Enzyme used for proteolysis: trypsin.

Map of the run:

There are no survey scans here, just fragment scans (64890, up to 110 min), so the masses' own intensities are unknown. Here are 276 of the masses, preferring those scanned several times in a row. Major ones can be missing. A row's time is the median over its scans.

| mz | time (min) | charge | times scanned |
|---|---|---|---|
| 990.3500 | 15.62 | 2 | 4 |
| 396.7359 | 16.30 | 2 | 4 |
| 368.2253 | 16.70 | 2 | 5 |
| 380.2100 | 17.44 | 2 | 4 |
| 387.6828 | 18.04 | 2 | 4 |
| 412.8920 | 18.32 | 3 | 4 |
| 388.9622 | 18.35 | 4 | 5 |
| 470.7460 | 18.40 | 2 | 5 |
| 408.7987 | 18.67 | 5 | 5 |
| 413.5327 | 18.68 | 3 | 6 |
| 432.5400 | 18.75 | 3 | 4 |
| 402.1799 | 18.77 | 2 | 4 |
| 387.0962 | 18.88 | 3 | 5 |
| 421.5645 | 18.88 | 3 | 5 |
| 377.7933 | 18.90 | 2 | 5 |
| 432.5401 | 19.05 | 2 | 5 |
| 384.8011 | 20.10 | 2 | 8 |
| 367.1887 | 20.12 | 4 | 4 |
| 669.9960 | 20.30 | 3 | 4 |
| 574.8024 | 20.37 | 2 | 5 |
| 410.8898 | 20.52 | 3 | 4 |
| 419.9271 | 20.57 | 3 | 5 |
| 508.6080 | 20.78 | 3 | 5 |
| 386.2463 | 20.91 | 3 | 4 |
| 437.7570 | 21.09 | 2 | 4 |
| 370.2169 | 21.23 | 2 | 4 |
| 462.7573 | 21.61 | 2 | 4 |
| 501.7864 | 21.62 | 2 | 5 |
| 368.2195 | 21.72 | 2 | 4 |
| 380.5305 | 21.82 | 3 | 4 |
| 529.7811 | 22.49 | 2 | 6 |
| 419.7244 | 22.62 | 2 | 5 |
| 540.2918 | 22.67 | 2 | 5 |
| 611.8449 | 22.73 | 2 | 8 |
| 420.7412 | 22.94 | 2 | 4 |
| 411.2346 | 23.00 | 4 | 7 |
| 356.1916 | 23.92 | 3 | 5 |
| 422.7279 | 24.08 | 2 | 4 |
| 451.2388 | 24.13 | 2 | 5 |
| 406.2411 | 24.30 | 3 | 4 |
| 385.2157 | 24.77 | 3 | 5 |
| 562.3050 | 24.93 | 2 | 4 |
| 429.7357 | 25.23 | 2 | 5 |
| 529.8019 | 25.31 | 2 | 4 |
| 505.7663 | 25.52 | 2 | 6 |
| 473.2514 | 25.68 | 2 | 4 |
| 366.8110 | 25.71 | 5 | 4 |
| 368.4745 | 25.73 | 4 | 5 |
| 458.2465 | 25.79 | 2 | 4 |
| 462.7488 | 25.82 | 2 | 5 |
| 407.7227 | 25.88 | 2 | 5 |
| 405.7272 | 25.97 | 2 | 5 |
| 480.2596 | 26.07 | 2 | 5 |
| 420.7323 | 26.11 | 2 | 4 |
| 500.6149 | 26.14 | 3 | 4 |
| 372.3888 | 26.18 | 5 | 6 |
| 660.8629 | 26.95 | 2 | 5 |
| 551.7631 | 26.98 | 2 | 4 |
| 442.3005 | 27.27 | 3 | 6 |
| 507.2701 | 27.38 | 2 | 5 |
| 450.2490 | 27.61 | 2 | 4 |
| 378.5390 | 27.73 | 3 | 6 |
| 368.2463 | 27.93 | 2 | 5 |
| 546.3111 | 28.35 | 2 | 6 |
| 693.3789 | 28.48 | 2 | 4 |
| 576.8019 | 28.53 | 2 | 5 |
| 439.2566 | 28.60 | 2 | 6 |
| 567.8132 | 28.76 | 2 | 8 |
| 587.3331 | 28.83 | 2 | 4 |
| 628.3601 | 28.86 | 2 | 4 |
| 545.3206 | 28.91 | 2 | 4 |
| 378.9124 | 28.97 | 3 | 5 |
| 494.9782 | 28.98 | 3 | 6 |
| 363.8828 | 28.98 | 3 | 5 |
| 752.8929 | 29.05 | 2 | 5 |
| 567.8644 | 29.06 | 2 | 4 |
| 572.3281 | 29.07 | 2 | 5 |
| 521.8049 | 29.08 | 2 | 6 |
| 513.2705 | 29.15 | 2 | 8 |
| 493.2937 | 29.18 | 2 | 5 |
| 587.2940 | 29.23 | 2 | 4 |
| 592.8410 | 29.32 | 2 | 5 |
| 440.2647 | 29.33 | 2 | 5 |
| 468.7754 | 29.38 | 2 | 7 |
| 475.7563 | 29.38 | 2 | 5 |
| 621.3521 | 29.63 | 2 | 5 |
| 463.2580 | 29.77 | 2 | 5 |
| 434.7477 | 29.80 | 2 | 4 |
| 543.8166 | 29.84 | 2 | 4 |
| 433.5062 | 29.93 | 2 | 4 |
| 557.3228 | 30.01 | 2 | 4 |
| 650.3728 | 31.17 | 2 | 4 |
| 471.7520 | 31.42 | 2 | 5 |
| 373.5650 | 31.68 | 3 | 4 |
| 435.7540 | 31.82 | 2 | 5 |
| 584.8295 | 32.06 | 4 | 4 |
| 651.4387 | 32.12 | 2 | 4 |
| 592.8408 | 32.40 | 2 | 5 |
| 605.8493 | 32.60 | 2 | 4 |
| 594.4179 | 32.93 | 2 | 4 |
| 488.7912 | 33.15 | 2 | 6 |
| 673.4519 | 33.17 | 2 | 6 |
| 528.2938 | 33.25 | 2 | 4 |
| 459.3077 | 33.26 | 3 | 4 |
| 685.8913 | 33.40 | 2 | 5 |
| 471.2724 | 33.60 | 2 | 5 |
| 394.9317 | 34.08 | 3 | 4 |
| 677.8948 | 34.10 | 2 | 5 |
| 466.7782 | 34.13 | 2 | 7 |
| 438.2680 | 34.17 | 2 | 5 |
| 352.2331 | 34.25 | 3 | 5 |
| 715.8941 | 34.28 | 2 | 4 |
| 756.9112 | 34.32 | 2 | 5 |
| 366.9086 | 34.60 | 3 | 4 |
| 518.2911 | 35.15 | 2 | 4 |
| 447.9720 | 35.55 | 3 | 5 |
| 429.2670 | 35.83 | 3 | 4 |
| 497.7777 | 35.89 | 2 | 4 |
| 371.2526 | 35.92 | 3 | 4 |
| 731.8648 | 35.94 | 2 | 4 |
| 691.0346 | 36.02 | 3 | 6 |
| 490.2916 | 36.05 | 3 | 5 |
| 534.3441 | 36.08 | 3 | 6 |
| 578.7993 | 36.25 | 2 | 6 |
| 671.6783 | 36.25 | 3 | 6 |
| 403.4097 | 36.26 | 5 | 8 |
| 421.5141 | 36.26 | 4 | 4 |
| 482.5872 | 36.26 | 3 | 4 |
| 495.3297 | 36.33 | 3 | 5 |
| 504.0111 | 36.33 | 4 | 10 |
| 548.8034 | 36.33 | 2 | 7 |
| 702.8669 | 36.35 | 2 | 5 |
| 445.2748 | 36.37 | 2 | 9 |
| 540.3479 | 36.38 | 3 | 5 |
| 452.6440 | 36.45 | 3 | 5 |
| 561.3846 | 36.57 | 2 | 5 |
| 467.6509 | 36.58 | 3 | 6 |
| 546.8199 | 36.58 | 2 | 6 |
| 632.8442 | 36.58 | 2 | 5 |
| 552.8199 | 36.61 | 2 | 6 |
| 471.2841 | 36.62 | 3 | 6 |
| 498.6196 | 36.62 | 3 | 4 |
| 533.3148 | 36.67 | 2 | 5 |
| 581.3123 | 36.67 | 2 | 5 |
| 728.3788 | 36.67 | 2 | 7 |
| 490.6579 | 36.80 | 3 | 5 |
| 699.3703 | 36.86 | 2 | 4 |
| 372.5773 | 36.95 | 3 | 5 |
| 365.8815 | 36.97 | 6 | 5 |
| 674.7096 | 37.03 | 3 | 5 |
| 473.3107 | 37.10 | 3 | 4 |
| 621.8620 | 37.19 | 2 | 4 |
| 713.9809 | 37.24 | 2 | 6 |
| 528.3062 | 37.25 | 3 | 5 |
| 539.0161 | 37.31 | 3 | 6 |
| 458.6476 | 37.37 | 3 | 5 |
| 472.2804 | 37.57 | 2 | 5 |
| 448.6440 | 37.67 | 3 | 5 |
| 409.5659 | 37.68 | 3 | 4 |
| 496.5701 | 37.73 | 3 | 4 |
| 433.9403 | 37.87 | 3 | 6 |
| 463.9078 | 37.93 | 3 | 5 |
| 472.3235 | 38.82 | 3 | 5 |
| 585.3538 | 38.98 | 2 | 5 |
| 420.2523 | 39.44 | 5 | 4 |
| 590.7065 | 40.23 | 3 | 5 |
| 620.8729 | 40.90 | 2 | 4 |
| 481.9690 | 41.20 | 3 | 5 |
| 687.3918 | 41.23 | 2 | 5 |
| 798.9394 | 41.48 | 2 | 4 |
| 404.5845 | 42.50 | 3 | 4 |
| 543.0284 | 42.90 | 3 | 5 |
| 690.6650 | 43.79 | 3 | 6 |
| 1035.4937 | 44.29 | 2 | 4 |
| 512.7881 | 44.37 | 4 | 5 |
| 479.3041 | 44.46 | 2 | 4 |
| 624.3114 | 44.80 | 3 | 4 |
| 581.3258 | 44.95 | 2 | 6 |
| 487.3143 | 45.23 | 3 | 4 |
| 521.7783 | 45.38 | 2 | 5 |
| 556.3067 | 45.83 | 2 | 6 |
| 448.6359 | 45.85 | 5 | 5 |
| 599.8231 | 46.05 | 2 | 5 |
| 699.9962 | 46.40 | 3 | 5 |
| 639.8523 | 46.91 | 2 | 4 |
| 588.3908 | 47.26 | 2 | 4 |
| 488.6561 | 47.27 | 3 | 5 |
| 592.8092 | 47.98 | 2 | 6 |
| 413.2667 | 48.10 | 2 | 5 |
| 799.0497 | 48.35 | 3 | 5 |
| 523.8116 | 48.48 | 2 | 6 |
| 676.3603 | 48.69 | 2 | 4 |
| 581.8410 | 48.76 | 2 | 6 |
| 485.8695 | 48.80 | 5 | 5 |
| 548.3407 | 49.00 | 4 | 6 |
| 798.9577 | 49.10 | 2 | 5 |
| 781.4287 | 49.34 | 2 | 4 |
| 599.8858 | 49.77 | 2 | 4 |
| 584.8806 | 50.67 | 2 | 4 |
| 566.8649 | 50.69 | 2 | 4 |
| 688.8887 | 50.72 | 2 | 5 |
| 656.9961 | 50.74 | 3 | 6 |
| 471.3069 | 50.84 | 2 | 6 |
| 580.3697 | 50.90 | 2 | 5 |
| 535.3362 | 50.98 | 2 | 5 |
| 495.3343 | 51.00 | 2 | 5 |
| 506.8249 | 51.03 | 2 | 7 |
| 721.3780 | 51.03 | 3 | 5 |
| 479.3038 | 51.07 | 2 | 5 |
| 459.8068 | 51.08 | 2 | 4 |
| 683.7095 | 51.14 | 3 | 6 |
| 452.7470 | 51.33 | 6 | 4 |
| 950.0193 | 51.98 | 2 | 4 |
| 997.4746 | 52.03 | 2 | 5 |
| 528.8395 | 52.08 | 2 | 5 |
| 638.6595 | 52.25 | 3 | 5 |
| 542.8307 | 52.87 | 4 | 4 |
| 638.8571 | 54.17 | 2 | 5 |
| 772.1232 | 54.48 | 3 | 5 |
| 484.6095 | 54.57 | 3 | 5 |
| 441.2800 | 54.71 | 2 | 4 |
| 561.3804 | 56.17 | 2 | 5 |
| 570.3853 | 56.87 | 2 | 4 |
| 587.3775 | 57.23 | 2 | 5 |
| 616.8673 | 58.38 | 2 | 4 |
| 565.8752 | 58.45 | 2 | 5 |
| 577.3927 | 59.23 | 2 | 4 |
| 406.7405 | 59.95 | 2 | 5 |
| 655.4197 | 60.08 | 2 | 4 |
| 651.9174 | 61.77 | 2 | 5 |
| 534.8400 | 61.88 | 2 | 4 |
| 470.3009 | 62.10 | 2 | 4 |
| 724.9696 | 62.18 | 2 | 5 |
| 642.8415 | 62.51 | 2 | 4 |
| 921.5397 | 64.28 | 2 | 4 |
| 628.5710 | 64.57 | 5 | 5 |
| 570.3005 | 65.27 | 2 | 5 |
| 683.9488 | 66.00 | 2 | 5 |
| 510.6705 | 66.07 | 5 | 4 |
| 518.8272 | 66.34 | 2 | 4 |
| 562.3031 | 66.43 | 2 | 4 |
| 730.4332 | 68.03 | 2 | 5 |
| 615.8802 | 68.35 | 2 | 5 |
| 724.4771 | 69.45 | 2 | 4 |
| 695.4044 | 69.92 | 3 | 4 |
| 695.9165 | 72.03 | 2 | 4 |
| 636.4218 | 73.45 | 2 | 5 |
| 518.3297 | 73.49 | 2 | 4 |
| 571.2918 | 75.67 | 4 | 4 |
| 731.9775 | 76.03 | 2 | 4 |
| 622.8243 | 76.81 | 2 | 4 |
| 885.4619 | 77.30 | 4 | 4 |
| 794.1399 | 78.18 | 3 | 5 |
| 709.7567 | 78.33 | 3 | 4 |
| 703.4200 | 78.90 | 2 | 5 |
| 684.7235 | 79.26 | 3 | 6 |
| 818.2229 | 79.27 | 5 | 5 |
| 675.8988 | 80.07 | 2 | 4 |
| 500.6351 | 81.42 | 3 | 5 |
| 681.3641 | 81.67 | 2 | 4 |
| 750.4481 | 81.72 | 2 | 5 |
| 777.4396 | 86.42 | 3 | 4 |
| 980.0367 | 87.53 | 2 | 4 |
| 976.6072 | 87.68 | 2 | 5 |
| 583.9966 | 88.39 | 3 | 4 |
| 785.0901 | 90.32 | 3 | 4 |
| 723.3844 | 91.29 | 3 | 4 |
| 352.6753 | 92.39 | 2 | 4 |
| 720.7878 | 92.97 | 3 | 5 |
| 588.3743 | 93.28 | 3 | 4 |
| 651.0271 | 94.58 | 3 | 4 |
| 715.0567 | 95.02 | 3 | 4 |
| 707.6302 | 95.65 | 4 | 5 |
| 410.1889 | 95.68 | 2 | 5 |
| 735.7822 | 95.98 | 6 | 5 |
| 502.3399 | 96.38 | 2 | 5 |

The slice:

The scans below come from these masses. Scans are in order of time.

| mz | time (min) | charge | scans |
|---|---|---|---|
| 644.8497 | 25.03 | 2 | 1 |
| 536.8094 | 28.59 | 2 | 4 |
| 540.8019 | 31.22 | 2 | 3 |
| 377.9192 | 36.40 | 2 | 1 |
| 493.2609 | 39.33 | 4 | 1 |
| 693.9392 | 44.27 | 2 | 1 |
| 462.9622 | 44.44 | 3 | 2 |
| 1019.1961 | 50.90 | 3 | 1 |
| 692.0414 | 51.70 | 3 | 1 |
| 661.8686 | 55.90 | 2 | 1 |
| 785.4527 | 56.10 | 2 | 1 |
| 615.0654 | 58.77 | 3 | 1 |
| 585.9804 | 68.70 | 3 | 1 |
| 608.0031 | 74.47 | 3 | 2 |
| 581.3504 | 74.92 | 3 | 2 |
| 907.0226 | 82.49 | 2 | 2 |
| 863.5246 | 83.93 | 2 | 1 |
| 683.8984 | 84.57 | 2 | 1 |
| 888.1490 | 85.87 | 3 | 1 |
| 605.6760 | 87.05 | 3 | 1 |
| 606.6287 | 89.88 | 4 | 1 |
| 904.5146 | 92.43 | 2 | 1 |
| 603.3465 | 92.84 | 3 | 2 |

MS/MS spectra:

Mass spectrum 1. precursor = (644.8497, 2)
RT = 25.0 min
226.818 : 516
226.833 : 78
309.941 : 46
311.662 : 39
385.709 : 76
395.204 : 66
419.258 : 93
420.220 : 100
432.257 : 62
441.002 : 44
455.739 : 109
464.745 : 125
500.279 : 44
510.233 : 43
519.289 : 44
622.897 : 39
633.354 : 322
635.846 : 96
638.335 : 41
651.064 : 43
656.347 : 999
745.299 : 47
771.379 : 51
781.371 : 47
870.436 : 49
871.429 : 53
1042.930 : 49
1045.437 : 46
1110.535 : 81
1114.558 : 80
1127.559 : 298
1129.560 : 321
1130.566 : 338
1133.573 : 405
Top hit: [+304.2071]-NVDHSAVSR, very strong, 99%
Assigned peaks:
- y4+, 432.257
- y5+, 519.289
- y6+, 656.347
- y7+, 771.379
- y8+, 870.436
- b1+, 419.258
- b3+, 633.354
- b4++, 385.709
- b6++, 464.745
- y6-H2O+, 638.335
- b5-H2O++, 420.220
- b6-H2O++, 455.739
- precursor-H2O++, 635.846
- HSAV internal, 395.204

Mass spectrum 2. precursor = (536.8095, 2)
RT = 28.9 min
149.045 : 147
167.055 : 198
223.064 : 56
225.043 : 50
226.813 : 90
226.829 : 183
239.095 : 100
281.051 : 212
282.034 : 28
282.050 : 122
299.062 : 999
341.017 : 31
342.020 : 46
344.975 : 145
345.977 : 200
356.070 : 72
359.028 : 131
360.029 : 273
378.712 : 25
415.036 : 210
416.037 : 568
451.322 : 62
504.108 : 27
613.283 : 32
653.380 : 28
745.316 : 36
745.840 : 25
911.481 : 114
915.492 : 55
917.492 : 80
Top hit: not identified

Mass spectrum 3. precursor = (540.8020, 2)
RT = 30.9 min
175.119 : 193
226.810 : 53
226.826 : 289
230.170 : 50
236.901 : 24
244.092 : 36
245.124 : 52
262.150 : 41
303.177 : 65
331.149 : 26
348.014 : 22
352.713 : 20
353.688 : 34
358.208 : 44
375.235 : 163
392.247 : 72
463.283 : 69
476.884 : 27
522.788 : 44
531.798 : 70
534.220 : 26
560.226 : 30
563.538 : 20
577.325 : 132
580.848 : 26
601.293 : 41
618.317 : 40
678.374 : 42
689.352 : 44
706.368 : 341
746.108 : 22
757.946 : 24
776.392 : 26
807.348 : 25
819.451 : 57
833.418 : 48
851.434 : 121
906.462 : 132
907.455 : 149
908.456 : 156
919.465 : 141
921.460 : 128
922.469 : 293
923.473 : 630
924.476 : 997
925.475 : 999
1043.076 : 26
Top hit: [+304.2071]-SANELSR, very strong, 99%
Assigned peaks:
- y1+, 175.119
- y2+, 262.150
- y3+, 375.235
- y5+, 618.317
- y6+, 689.352
- b1+, 392.247
- b2+, 463.283
- b3+, 577.325
- b4+, 706.368
- b5+, 819.451
- y2-NH3+, 245.124
- y3-NH3+, 358.208
- y5-NH3+, 601.293
- a4+, 678.374
- precursor-H2O++, 531.798

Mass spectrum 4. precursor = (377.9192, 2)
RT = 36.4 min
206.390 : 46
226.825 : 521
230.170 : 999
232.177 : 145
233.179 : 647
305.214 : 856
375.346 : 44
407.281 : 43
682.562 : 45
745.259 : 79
Top hit: unknown

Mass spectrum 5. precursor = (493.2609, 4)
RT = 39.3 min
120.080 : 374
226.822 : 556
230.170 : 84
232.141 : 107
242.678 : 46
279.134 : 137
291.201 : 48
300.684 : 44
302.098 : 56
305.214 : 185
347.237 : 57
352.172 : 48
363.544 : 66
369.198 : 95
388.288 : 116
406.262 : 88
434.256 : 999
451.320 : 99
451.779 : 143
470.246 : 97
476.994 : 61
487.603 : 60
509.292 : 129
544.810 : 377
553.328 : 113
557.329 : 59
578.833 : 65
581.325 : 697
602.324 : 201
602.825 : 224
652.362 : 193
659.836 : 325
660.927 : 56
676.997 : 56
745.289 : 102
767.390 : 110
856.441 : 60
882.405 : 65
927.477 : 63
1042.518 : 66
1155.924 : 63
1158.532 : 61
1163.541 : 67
Top hit: [+304.2071]-EFADN[+0.9840]ADK[+304.2071]THGR, very strong, 99%
Assigned peaks:
- y2+, 232.141
- y3+, 369.198
- y4+, 470.246
- y5++, 451.779
- y6++, 509.292
- y7++, 544.810
- y7+++, 363.544
- y8++, 602.324
- y9++, 659.836
- b1+, 434.256
- b2+, 581.325
- b3+, 652.362
- b4+, 767.390
- y3-NH3+, 352.172
- a1+, 406.262
- a2+, 553.328
- ADN[+0.9840] internal, 302.098
- immonium F, 120.080
- whole tag, 305.214
- y8++ isotope, 602.825

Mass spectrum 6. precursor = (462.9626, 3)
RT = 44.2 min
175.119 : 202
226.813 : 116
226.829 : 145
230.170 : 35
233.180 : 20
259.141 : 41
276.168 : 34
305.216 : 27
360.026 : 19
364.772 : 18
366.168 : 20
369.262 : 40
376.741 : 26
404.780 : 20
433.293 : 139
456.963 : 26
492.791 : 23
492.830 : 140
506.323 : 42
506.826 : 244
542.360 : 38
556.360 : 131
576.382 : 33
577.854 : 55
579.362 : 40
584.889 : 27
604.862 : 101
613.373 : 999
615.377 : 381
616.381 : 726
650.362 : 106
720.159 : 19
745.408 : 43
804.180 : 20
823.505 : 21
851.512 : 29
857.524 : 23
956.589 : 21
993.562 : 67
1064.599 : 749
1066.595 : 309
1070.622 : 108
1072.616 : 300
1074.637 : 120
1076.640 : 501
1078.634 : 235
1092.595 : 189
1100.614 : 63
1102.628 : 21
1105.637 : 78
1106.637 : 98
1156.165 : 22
Top hit: [+304.2071]-K[+304.2071]AGFVTR, strong, 90%
Assigned peaks:
- y1+, 175.119
- y2+, 276.168
- y6+, 650.362
- b1++, 369.262
- b2++, 404.780
- b3++, 433.293
- b4++, 506.826
- b5++, 556.360
- y2-NH3+, 259.141
- precursor-H2O+++, 456.963
- whole tag, 305.216

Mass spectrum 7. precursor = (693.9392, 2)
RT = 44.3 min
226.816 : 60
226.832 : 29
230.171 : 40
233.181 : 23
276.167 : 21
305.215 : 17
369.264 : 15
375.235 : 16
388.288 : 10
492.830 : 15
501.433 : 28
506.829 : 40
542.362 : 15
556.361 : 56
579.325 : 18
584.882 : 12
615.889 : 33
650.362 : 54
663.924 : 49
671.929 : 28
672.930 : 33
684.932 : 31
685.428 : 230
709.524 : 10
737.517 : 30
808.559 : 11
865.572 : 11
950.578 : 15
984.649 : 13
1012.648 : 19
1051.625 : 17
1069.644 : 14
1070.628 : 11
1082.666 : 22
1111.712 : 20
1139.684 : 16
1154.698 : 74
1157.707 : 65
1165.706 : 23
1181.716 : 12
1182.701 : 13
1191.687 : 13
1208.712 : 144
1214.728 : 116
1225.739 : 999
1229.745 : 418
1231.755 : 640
Same neutral mass as scan 6, in a different charge state and at about the same time. Shared peaks include that scan's b4++, b5++, y2+ and y6+.
Top hit: [+304.2071]-K[+304.2071]AGFVTR, very strong, 99%
Assigned peaks:
- y2+, 276.167
- y3+, 375.235
- y5+, 579.325
- y6+, 650.362
- b1+, 737.517
- b2+, 808.559
- b3+, 865.572
- b4+, 1012.648
- b4++, 506.829
- b5+, 1111.712
- b5++, 556.361
- a1+, 709.524
- a4+, 984.649
- precursor-H2O++, 684.932
- precursor-NH3++, 685.428
- whole tag, 305.215

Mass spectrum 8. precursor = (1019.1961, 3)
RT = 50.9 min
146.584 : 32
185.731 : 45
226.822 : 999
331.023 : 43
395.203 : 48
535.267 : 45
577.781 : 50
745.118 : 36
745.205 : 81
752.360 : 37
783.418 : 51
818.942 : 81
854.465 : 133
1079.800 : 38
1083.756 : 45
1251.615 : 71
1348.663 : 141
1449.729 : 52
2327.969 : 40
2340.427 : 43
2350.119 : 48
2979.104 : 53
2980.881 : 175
Top hit: [+304.2071]-DDQGGLK[+304.2071]QDAAPPPPHAIEDGYR, strong, 90%
Assigned peaks:
- y3+, 395.203
- y6+, 752.360
- y10++, 577.781
- y11+, 1251.615
- y12+, 1348.663
- b2+, 535.267
- b9++, 783.418
- b10++, 818.942
- b11++, 854.465

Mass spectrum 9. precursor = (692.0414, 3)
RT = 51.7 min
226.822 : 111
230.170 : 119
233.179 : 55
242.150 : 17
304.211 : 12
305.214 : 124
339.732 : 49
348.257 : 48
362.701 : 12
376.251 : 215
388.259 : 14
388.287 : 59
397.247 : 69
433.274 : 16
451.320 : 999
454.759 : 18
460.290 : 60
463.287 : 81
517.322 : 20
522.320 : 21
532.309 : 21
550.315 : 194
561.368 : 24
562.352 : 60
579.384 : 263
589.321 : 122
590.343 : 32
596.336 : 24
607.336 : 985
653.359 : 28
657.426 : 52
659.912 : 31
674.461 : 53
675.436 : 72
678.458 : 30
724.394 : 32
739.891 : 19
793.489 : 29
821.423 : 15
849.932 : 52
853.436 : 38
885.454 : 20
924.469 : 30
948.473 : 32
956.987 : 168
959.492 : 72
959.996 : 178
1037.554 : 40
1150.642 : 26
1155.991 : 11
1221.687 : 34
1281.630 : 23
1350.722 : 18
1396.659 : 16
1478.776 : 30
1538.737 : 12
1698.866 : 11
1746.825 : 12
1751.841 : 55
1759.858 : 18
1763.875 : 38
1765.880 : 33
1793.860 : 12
Top hit: [+304.2071]-AGYGAEAIEDDAK[+304.2071]R, very strong, 99%
Assigned peaks:
- y2++, 304.211
- y3+, 678.458
- y3++, 339.732
- y4+, 793.489
- y4++, 397.247
- y5++, 454.759
- y7+, 1150.642
- y8+, 1221.687
- y9+, 1350.722
- y11+, 1478.776
- y11++, 739.891
- y12++, 821.423
- y13+, 1698.866
- y13++, 849.932
- b1+, 376.251
- b2+, 433.274
- b3+, 596.336
- b4+, 653.359
- b5+, 724.394
- b6+, 853.436
- b7+, 924.469
- b8+, 1037.554
- b10+, 1281.630
- b11+, 1396.659
- a1+, 348.257
- whole tag, 305.214

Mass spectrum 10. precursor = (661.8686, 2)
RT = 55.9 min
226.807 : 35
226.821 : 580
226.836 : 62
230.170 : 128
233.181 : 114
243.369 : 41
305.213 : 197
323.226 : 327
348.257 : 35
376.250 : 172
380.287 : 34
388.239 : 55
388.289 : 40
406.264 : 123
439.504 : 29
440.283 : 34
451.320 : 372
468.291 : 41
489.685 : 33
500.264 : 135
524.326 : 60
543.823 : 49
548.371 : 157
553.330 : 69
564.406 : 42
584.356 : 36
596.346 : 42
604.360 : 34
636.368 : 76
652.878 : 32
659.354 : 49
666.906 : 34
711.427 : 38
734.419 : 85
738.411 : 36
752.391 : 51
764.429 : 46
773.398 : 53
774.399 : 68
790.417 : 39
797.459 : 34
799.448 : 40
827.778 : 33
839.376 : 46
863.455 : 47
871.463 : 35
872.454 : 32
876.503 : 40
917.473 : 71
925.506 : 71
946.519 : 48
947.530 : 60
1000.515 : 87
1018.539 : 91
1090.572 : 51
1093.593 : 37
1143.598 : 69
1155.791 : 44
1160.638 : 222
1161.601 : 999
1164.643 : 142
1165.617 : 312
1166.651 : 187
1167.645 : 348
Top hit: unknown

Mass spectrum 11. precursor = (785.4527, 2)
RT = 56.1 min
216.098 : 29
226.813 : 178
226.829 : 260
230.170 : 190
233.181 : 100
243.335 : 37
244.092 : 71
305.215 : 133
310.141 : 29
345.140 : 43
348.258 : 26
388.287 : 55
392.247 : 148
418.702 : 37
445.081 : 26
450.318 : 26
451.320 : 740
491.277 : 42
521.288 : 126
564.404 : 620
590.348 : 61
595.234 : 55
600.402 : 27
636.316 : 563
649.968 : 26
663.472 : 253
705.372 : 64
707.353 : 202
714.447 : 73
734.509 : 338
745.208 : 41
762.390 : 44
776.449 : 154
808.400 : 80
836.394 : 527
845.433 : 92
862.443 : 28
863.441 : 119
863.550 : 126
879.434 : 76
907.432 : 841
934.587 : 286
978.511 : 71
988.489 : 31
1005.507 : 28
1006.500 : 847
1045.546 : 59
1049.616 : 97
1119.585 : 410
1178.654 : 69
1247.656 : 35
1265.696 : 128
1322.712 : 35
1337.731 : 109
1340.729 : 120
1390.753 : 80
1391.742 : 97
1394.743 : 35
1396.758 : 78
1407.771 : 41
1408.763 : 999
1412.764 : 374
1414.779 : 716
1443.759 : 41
Top hit: [+304.2071]-SEDAEAVLK[+304.2071], very strong, 99%
Assigned peaks:
- y1+, 451.320
- y2+, 564.404
- y3+, 663.472
- y4+, 734.509
- y5+, 863.550
- y6+, 934.587
- y7+, 1049.616
- y8+, 1178.654
- b1+, 392.247
- b2+, 521.288
- b3+, 636.316
- b4+, 707.353
- b5+, 836.394
- b6+, 907.432
- b7+, 1006.500
- b8+, 1119.585
- b7-H2O+, 988.489
- a5+, 808.400
- a6+, 879.434
- a7+, 978.511
- precursor-H2O++, 776.449
- whole tag, 305.215

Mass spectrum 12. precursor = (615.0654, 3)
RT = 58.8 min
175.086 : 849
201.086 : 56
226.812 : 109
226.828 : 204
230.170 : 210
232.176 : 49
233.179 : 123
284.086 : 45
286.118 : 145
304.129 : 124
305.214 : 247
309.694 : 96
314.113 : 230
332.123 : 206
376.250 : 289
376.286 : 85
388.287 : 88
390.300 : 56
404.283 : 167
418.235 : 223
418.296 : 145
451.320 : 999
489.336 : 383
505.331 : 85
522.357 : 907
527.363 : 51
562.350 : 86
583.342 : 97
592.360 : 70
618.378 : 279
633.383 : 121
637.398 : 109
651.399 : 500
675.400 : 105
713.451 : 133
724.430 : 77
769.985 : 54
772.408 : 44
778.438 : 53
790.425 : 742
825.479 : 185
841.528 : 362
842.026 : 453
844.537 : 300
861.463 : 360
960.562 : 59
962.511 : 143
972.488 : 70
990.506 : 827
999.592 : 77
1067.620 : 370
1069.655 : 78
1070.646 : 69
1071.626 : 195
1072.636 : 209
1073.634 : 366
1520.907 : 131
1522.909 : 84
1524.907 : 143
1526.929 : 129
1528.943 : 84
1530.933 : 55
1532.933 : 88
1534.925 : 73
Top hit: [+304.2071]-LGSVEVAK[+304.2071]K[+304.2071], weak, 60%
Assigned peaks:
- y1+, 451.320
- y4++, 527.363
- y8++, 713.451
- b1+, 418.296
- b3+, 562.350
- b7+, 960.562
- a1+, 390.300
- whole tag, 305.214

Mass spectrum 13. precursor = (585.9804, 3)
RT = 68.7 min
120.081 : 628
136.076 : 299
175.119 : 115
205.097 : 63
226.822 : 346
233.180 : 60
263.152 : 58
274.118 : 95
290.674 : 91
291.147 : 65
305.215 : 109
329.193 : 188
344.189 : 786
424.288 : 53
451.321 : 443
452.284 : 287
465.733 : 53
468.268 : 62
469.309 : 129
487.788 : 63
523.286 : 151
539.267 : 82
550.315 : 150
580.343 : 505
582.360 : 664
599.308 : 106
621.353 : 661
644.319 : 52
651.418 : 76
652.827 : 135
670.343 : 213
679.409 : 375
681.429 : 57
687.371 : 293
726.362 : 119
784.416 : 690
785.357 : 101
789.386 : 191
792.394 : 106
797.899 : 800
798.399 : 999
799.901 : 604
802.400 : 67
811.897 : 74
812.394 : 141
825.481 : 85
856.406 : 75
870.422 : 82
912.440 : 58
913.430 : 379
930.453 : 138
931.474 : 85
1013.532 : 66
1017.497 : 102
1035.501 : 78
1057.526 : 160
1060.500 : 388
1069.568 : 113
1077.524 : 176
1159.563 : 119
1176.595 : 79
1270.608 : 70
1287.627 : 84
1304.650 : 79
Top hit: [+304.2071]-FQVFGADAMRGPR, very strong, 99%
Assigned peaks:
- y1+, 175.119
- y3+, 329.193
- y6+, 687.371
- y6++, 344.189
- y7+, 802.400
- y9+, 930.453
- y9++, 465.733
- y10+, 1077.524
- y10++, 539.267
- y11+, 1176.595
- y12+, 1304.650
- y12++, 652.827
- b1+, 452.284
- b2+, 580.343
- b3+, 679.409
- b7+, 1069.568
- y4-NH3+, 468.268
- y5-NH3+, 599.308
- y6-NH3+, 670.343
- y8-NH3+, 856.406
- y9-H2O+, 912.440
- y9-NH3+, 913.430
- y10-NH3+, 1060.500
- y11-NH3+, 1159.563
- y12-NH3+, 1287.627
- y12-NH3++, 644.319
- a1+, 424.288
- a3+, 651.418
- FG internal, 205.097
- immonium F, 120.081
- whole tag, 305.215

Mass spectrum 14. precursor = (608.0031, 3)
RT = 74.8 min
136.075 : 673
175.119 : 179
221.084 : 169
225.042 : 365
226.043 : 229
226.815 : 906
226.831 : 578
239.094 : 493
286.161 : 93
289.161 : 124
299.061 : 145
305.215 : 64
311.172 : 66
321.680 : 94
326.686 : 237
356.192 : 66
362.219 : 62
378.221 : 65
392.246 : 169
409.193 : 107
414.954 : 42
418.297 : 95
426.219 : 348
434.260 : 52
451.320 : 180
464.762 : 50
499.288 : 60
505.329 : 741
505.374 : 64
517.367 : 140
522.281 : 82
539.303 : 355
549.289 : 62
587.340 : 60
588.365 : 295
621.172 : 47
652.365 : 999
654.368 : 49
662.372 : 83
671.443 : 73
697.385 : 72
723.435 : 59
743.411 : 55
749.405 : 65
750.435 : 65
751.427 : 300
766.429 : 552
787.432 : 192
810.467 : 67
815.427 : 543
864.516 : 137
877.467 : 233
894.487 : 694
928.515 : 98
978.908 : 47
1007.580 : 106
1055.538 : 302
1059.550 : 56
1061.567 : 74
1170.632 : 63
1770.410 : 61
Top hit: [+304.2071]-SLM[+15.9949]YIQNIIHNR, very strong, 99%
Assigned peaks:
- y1+, 175.119
- y2+, 289.161
- y3+, 426.219
- y4+, 539.303
- y6+, 766.429
- y7+, 894.487
- y8+, 1007.580
- b1+, 392.246
- b2+, 505.329
- b3+, 652.365
- b4+, 815.427
- b5+, 928.515
- y3-NH3+, 409.193
- y4-NH3+, 522.281
- y6-NH3+, 749.405
- y7-NH3+, 877.467
- b3-CH4SO+, 588.365
- b4-CH4SO+, 751.427
- b5-CH4SO+, 864.516
- a4+, 787.432
- IQN internal, 356.192
- immonium Y, 136.075
- whole tag, 305.215

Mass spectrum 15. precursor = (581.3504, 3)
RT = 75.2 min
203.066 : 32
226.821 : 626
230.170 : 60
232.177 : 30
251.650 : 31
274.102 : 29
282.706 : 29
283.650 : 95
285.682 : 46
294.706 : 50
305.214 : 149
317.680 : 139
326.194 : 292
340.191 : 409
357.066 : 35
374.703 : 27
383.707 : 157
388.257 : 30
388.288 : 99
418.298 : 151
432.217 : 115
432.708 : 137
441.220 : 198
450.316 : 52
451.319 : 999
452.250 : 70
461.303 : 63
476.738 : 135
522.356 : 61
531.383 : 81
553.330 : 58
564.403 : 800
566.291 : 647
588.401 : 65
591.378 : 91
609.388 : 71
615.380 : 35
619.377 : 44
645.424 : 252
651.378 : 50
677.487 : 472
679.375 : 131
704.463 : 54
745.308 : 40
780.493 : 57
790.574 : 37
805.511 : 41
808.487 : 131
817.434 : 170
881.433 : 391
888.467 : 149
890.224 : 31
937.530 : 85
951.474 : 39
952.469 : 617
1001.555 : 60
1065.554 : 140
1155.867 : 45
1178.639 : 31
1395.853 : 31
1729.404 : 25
Top hit: [+304.2071]-M[+15.9949]NLSDAILIK[+304.2071], very strong, 99%
Assigned peaks:
- y1+, 451.319
- y2+, 564.403
- y2++, 282.706
- y3+, 677.487
- y4+, 790.574
- b1+, 452.250
- b2+, 566.291
- b3+, 679.375
- b5+, 881.433
- b6+, 952.469
- b7+, 1065.554
- b8+, 1178.639
- b3-CH4SO+, 615.380
- b5-CH4SO+, 817.434
- b7-CH4SO+, 1001.555
- a3+, 651.378
- SD internal, 203.066
- SDA internal, 274.102
- whole tag, 305.214

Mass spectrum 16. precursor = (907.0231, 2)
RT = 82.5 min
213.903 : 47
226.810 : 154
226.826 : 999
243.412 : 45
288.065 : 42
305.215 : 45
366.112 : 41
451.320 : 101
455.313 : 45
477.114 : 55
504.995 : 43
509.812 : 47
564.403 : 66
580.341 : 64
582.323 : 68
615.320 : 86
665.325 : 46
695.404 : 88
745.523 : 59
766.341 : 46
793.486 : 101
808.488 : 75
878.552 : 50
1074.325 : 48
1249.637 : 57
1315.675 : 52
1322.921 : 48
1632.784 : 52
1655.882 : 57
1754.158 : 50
Top hit: [+304.2071]-NYILYYDLK[+304.2071], very strong, 98%
Assigned peaks:
- y1+, 451.320
- y2+, 564.403
- b2+, 582.323
- b3+, 695.404
- b4+, 808.488
- b7+, 1249.637
- whole tag, 305.215

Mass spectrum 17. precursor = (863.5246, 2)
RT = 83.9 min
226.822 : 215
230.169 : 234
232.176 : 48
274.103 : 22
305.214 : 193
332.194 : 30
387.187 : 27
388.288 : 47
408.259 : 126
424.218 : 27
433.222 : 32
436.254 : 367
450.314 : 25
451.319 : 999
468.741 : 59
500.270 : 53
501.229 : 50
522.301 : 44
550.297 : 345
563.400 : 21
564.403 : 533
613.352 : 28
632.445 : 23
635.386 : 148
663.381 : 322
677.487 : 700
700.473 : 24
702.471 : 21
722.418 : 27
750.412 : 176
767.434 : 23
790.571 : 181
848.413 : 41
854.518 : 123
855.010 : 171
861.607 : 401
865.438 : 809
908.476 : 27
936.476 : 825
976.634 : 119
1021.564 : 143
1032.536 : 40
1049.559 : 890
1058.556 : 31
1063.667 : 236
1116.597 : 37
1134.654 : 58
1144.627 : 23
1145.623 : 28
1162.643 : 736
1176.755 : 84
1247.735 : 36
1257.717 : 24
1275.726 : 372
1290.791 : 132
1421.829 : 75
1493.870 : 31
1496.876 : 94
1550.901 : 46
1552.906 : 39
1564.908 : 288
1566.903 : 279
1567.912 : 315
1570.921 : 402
Against scan 15, the neutral mass is about 15.99 Da lighter. Shared peaks include that scan's y1+, y2+, y3+ and y4+. Moved by the same mass: that scan's b1+ to 436.254, b2+ to 550.297, b3+ to 663.381, b5+ to 865.438, b6+ to 936.476.
Top hit: [+304.2071]-MNLSDAILIK[+304.2071], very strong, 99%
Assigned peaks:
- y1+, 451.319
- y2+, 564.403
- y3+, 677.487
- y4+, 790.571
- y5+, 861.607
- y6+, 976.634
- y7+, 1063.667
- y8+, 1176.755
- y9+, 1290.791
- b1+, 436.254
- b2+, 550.297
- b3+, 663.381
- b4+, 750.412
- b5+, 865.438
- b6+, 936.476
- b7+, 1049.559
- b8+, 1162.643
- b9+, 1275.726
- b5-NH3+, 848.413
- b7-NH3+, 1032.536
- b8-H2O+, 1144.627
- b8-NH3+, 1145.623
- b9-H2O+, 1257.717
- a1+, 408.259
- a2+, 522.301
- a3+, 635.386
- a4+, 722.418
- a6+, 908.476
- a7+, 1021.564
- a8+, 1134.654
- a9+, 1247.735
- precursor-H2O++, 854.518
- precursor-NH3++, 855.010
- SDA internal, 274.103
- LSDA internal, 387.187
- whole tag, 305.214

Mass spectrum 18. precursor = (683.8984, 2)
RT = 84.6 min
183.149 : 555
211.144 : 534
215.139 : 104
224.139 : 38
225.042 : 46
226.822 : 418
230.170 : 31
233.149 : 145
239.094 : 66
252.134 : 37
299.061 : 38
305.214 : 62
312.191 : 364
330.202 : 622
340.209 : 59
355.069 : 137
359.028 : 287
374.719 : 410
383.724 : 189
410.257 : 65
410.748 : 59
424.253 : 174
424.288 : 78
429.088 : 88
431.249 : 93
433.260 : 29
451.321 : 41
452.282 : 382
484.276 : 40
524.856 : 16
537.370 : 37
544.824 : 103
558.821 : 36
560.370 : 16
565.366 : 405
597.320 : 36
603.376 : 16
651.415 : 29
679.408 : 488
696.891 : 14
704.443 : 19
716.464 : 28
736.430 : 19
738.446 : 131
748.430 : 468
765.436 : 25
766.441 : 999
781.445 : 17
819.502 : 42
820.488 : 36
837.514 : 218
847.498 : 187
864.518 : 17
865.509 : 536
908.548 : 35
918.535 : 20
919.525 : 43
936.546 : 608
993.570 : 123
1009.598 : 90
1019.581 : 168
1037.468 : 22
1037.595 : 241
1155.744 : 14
Top hit: [+304.2071]-FLNSVATPLT, very strong, 99%
Assigned peaks:
- y2+, 233.149
- y3+, 330.202
- y4+, 431.249
- b1+, 452.282
- b2+, 565.366
- b3+, 679.408
- b4+, 766.441
- b5+, 865.509
- b6+, 936.546
- b7+, 1037.595
- y2-H2O+, 215.139
- y3-H2O+, 312.191
- y5-H2O+, 484.276
- b4-H2O+, 748.430
- b5-H2O+, 847.498
- b6-H2O+, 918.535
- b6-NH3+, 919.525
- b7-H2O+, 1019.581
- a1+, 424.288
- a2+, 537.370
- a3+, 651.415
- a4+, 738.446
- a5+, 837.514
- a6+, 908.548
- a7+, 1009.598
- PL-CO internal, 183.149
- PL internal, 211.144
- whole tag, 305.214

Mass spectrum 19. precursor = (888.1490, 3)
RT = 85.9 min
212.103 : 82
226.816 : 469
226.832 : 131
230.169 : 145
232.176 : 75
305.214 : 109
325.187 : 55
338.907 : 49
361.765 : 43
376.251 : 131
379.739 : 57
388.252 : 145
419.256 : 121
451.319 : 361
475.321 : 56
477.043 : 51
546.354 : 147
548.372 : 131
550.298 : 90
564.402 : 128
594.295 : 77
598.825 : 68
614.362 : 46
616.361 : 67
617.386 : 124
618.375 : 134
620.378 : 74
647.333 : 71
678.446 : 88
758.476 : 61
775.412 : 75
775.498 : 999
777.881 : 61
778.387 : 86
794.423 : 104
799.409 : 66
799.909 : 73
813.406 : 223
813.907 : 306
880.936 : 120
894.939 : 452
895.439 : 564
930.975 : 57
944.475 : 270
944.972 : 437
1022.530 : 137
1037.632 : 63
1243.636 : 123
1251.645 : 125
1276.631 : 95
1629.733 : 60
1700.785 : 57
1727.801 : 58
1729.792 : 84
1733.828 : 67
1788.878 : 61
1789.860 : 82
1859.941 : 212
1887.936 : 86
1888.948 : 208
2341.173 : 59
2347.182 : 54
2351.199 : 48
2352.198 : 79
Top hit: [+304.2071]-NMLMLDRDFNAYVPNLK[+304.2071], very strong, 99%
Assigned peaks:
- y1+, 451.319
- y2+, 564.402
- y3+, 678.446
- y4+, 775.498
- y4++, 388.252
- y6+, 1037.632
- b1+, 419.256
- b2+, 550.298
- b4+, 794.423
- b6+, 1022.530
- b8++, 647.333
- b10++, 777.881
- b11++, 813.406
- b12+, 1788.878
- b12++, 894.939
- b13+, 1887.936
- b13++, 944.475
- y4-NH3+, 758.476
- y4-NH3++, 379.739
- b8-NH3+, 1276.631
- a13+, 1859.941
- PN internal, 212.103
- PNL internal, 325.187
- whole tag, 305.214
- b10++ isotope, 778.387
- b11++ isotope, 813.907
- b12++ isotope, 895.439
- b13++ isotope, 944.972

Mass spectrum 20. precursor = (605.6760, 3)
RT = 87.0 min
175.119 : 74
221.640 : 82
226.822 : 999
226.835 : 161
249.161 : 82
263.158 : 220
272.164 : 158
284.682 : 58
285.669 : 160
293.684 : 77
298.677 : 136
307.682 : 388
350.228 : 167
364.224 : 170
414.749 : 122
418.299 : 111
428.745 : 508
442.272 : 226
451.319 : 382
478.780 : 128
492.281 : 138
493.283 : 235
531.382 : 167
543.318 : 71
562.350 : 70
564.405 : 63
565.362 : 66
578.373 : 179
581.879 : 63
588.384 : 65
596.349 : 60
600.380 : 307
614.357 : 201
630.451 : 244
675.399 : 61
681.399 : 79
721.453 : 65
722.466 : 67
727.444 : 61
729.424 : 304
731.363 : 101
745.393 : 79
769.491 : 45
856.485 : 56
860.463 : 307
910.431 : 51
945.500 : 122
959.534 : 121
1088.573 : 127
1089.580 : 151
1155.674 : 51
Top hit: [+304.2071]-HTAIEVMEGLLAAR, very strong, 99%
Assigned peaks:
- y1+, 175.119
- y6+, 600.380
- y7+, 729.424
- y8+, 860.463
- y9+, 959.534
- y10+, 1088.573
- b1+, 442.272
- b1++, 221.640
- b2+, 543.318
- b2++, 272.164
- b3+, 614.357
- b3++, 307.682
- b4+, 727.444
- b4++, 364.224
- b5+, 856.485
- b5++, 428.745
- b2-H2O++, 263.158
- b3-H2O+, 596.349
- b3-H2O++, 298.677
- y10+ isotope, 1089.580

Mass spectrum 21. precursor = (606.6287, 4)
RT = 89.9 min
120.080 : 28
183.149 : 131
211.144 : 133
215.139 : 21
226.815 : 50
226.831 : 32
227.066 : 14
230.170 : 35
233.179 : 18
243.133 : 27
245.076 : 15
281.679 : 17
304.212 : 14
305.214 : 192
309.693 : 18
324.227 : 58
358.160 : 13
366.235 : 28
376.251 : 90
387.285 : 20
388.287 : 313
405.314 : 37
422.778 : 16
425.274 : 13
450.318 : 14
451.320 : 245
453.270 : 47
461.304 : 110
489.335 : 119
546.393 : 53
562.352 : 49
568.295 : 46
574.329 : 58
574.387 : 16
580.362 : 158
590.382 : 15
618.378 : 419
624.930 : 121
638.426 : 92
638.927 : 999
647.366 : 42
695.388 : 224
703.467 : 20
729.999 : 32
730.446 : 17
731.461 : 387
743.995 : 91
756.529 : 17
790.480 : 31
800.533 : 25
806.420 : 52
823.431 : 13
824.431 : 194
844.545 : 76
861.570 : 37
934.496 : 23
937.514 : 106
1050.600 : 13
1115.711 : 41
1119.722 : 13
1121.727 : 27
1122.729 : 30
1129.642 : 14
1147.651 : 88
Top hit: [+304.2071]-ALELLK[+304.2071]PLLEDEK[+304.2071], very strong, 99%
Assigned peaks:
- y1+, 451.320
- y2+, 580.362
- y3+, 695.388
- y4+, 824.431
- y5+, 937.514
- y6+, 1050.600
- y7+, 1147.651
- y7++, 574.329
- y8++, 790.480
- b1+, 376.251
- b2+, 489.335
- b3+, 618.378
- b4+, 731.461
- b5+, 844.545
- b6++, 638.927
- b8++, 743.995
- b9++, 800.533
- y2-H2O+, 562.352
- y2-H2O++, 281.679
- y4-H2O+, 806.420
- y7-H2O+, 1129.642
- a3+, 590.382
- a4+, 703.467
- PL-CO internal, 183.149
- PL internal, 211.144
- LE-CO internal, 215.139
- ED-H2O internal, 227.066
- LE internal, 243.133
- ED internal, 245.076
- PLL internal, 324.227
- LED internal, 358.160
- PLLE internal, 453.270
- LK[+304.2071] internal, 546.393
- PLLED internal, 568.295
- LLK[+304.2071]P internal, 756.529
- whole tag, 305.214

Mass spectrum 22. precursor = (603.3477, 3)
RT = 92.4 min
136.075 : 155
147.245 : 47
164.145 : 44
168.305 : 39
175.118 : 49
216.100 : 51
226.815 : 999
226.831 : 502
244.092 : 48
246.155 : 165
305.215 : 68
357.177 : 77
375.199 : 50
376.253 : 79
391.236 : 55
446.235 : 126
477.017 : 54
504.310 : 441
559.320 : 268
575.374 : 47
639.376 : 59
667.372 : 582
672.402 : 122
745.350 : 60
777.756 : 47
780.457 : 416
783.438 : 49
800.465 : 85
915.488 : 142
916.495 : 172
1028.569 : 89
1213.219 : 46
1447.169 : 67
Top hit: [+304.2071]-AQYLIDQLLAEAR, very strong, 99%
Assigned peaks:
- y1+, 175.118
- y2+, 246.155
- y3+, 375.199
- y4+, 446.235
- y5+, 559.320
- y6+, 672.402
- y7+, 800.465
- y8+, 915.488
- y9+, 1028.569
- b1+, 376.253
- b2+, 504.310
- b3+, 667.372
- b4+, 780.457
- y7-NH3+, 783.438
- a3+, 639.376
- DQ internal, 244.092
- IDQ internal, 357.177
- immonium Y, 136.075
- whole tag, 305.215

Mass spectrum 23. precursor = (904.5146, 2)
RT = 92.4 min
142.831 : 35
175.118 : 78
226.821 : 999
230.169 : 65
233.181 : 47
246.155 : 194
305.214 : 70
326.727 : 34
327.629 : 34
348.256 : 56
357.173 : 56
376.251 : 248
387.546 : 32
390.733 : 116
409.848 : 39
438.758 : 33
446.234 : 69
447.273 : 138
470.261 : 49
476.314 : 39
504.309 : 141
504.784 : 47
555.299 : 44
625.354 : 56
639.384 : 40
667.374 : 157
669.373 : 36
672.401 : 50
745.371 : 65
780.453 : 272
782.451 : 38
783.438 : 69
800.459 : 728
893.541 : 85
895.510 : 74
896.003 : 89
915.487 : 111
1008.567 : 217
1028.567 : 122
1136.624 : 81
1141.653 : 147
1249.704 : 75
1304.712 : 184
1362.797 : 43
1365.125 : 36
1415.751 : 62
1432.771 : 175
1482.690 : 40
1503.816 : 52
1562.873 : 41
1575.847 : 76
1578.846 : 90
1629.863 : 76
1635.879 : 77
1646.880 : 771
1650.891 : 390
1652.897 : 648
Same neutral mass as scan 22, at another charge and at about the same time. Recurring here: scan 22's b4+, y1+, y2+, y4+, y6+, y7+, y8+ and y9+.
Top hit: [+304.2071]-AQYLIDQLLAEAR, very strong, 99%
Assigned peaks:
- y1+, 175.118
- y2+, 246.155
- y4+, 446.234
- y6+, 672.401
- y7+, 800.459
- y8+, 915.487
- y9+, 1028.567
- y10+, 1141.653
- y11+, 1304.712
- y12+, 1432.771
- b1+, 376.251
- b2+, 504.309
- b3+, 667.374
- b4+, 780.453
- b5+, 893.541
- b6+, 1008.567
- b7+, 1136.624
- b8+, 1249.704
- b9+, 1362.797
- b11+, 1562.873
- y7-H2O+, 782.451
- y7-NH3+, 783.438
- y12-NH3+, 1415.751
- a1+, 348.256
- a2+, 476.314
- a3+, 639.384
- precursor-H2O++, 895.510
- precursor-NH3++, 896.003
- IDQ internal, 357.173
- LIDQ internal, 470.261
- whole tag, 305.214

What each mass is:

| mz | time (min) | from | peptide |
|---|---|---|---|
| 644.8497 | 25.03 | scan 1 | [+304.2071]-NVDHSAVSR |
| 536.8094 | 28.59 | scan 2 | unknown |
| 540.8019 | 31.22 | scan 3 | [+304.2071]-SANELSR |
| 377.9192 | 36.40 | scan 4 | unknown |
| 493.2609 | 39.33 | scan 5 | [+304.2071]-EFADN[+0.9840]ADK[+304.2071]THGR |
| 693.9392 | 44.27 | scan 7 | [+304.2071]-K[+304.2071]AGFVTR |
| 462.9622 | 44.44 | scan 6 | [+304.2071]-K[+304.2071]AGFVTR |
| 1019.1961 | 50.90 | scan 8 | [+304.2071]-DDQGGLK[+304.2071]QDAAPPPPHAIEDGYR |
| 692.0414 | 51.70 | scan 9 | [+304.2071]-AGYGAEAIEDDAK[+304.2071]R |
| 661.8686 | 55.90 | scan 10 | unknown |
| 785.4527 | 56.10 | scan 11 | [+304.2071]-SEDAEAVLK[+304.2071] |
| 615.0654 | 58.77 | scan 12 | [+304.2071]-LGSVEVAK[+304.2071]K[+304.2071] (uncertain) |
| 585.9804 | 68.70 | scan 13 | [+304.2071]-FQVFGADAMRGPR |
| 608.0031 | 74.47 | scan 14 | [+304.2071]-SLM[+15.9949]YIQNIIHNR |
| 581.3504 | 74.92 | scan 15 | [+304.2071]-M[+15.9949]NLSDAILIK[+304.2071] |
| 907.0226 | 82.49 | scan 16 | [+304.2071]-NYILYYDLK[+304.2071] |
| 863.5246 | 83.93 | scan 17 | [+304.2071]-MNLSDAILIK[+304.2071] |
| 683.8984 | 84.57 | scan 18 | [+304.2071]-FLNSVATPLT |
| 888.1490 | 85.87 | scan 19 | [+304.2071]-NMLMLDRDFNAYVPNLK[+304.2071] |
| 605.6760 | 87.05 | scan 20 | [+304.2071]-HTAIEVMEGLLAAR |
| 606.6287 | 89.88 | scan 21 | [+304.2071]-ALELLK[+304.2071]PLLEDEK[+304.2071] |
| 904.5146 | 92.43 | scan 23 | [+304.2071]-AQYLIDQLLAEAR |
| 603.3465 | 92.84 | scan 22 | [+304.2071]-AQYLIDQLLAEAR |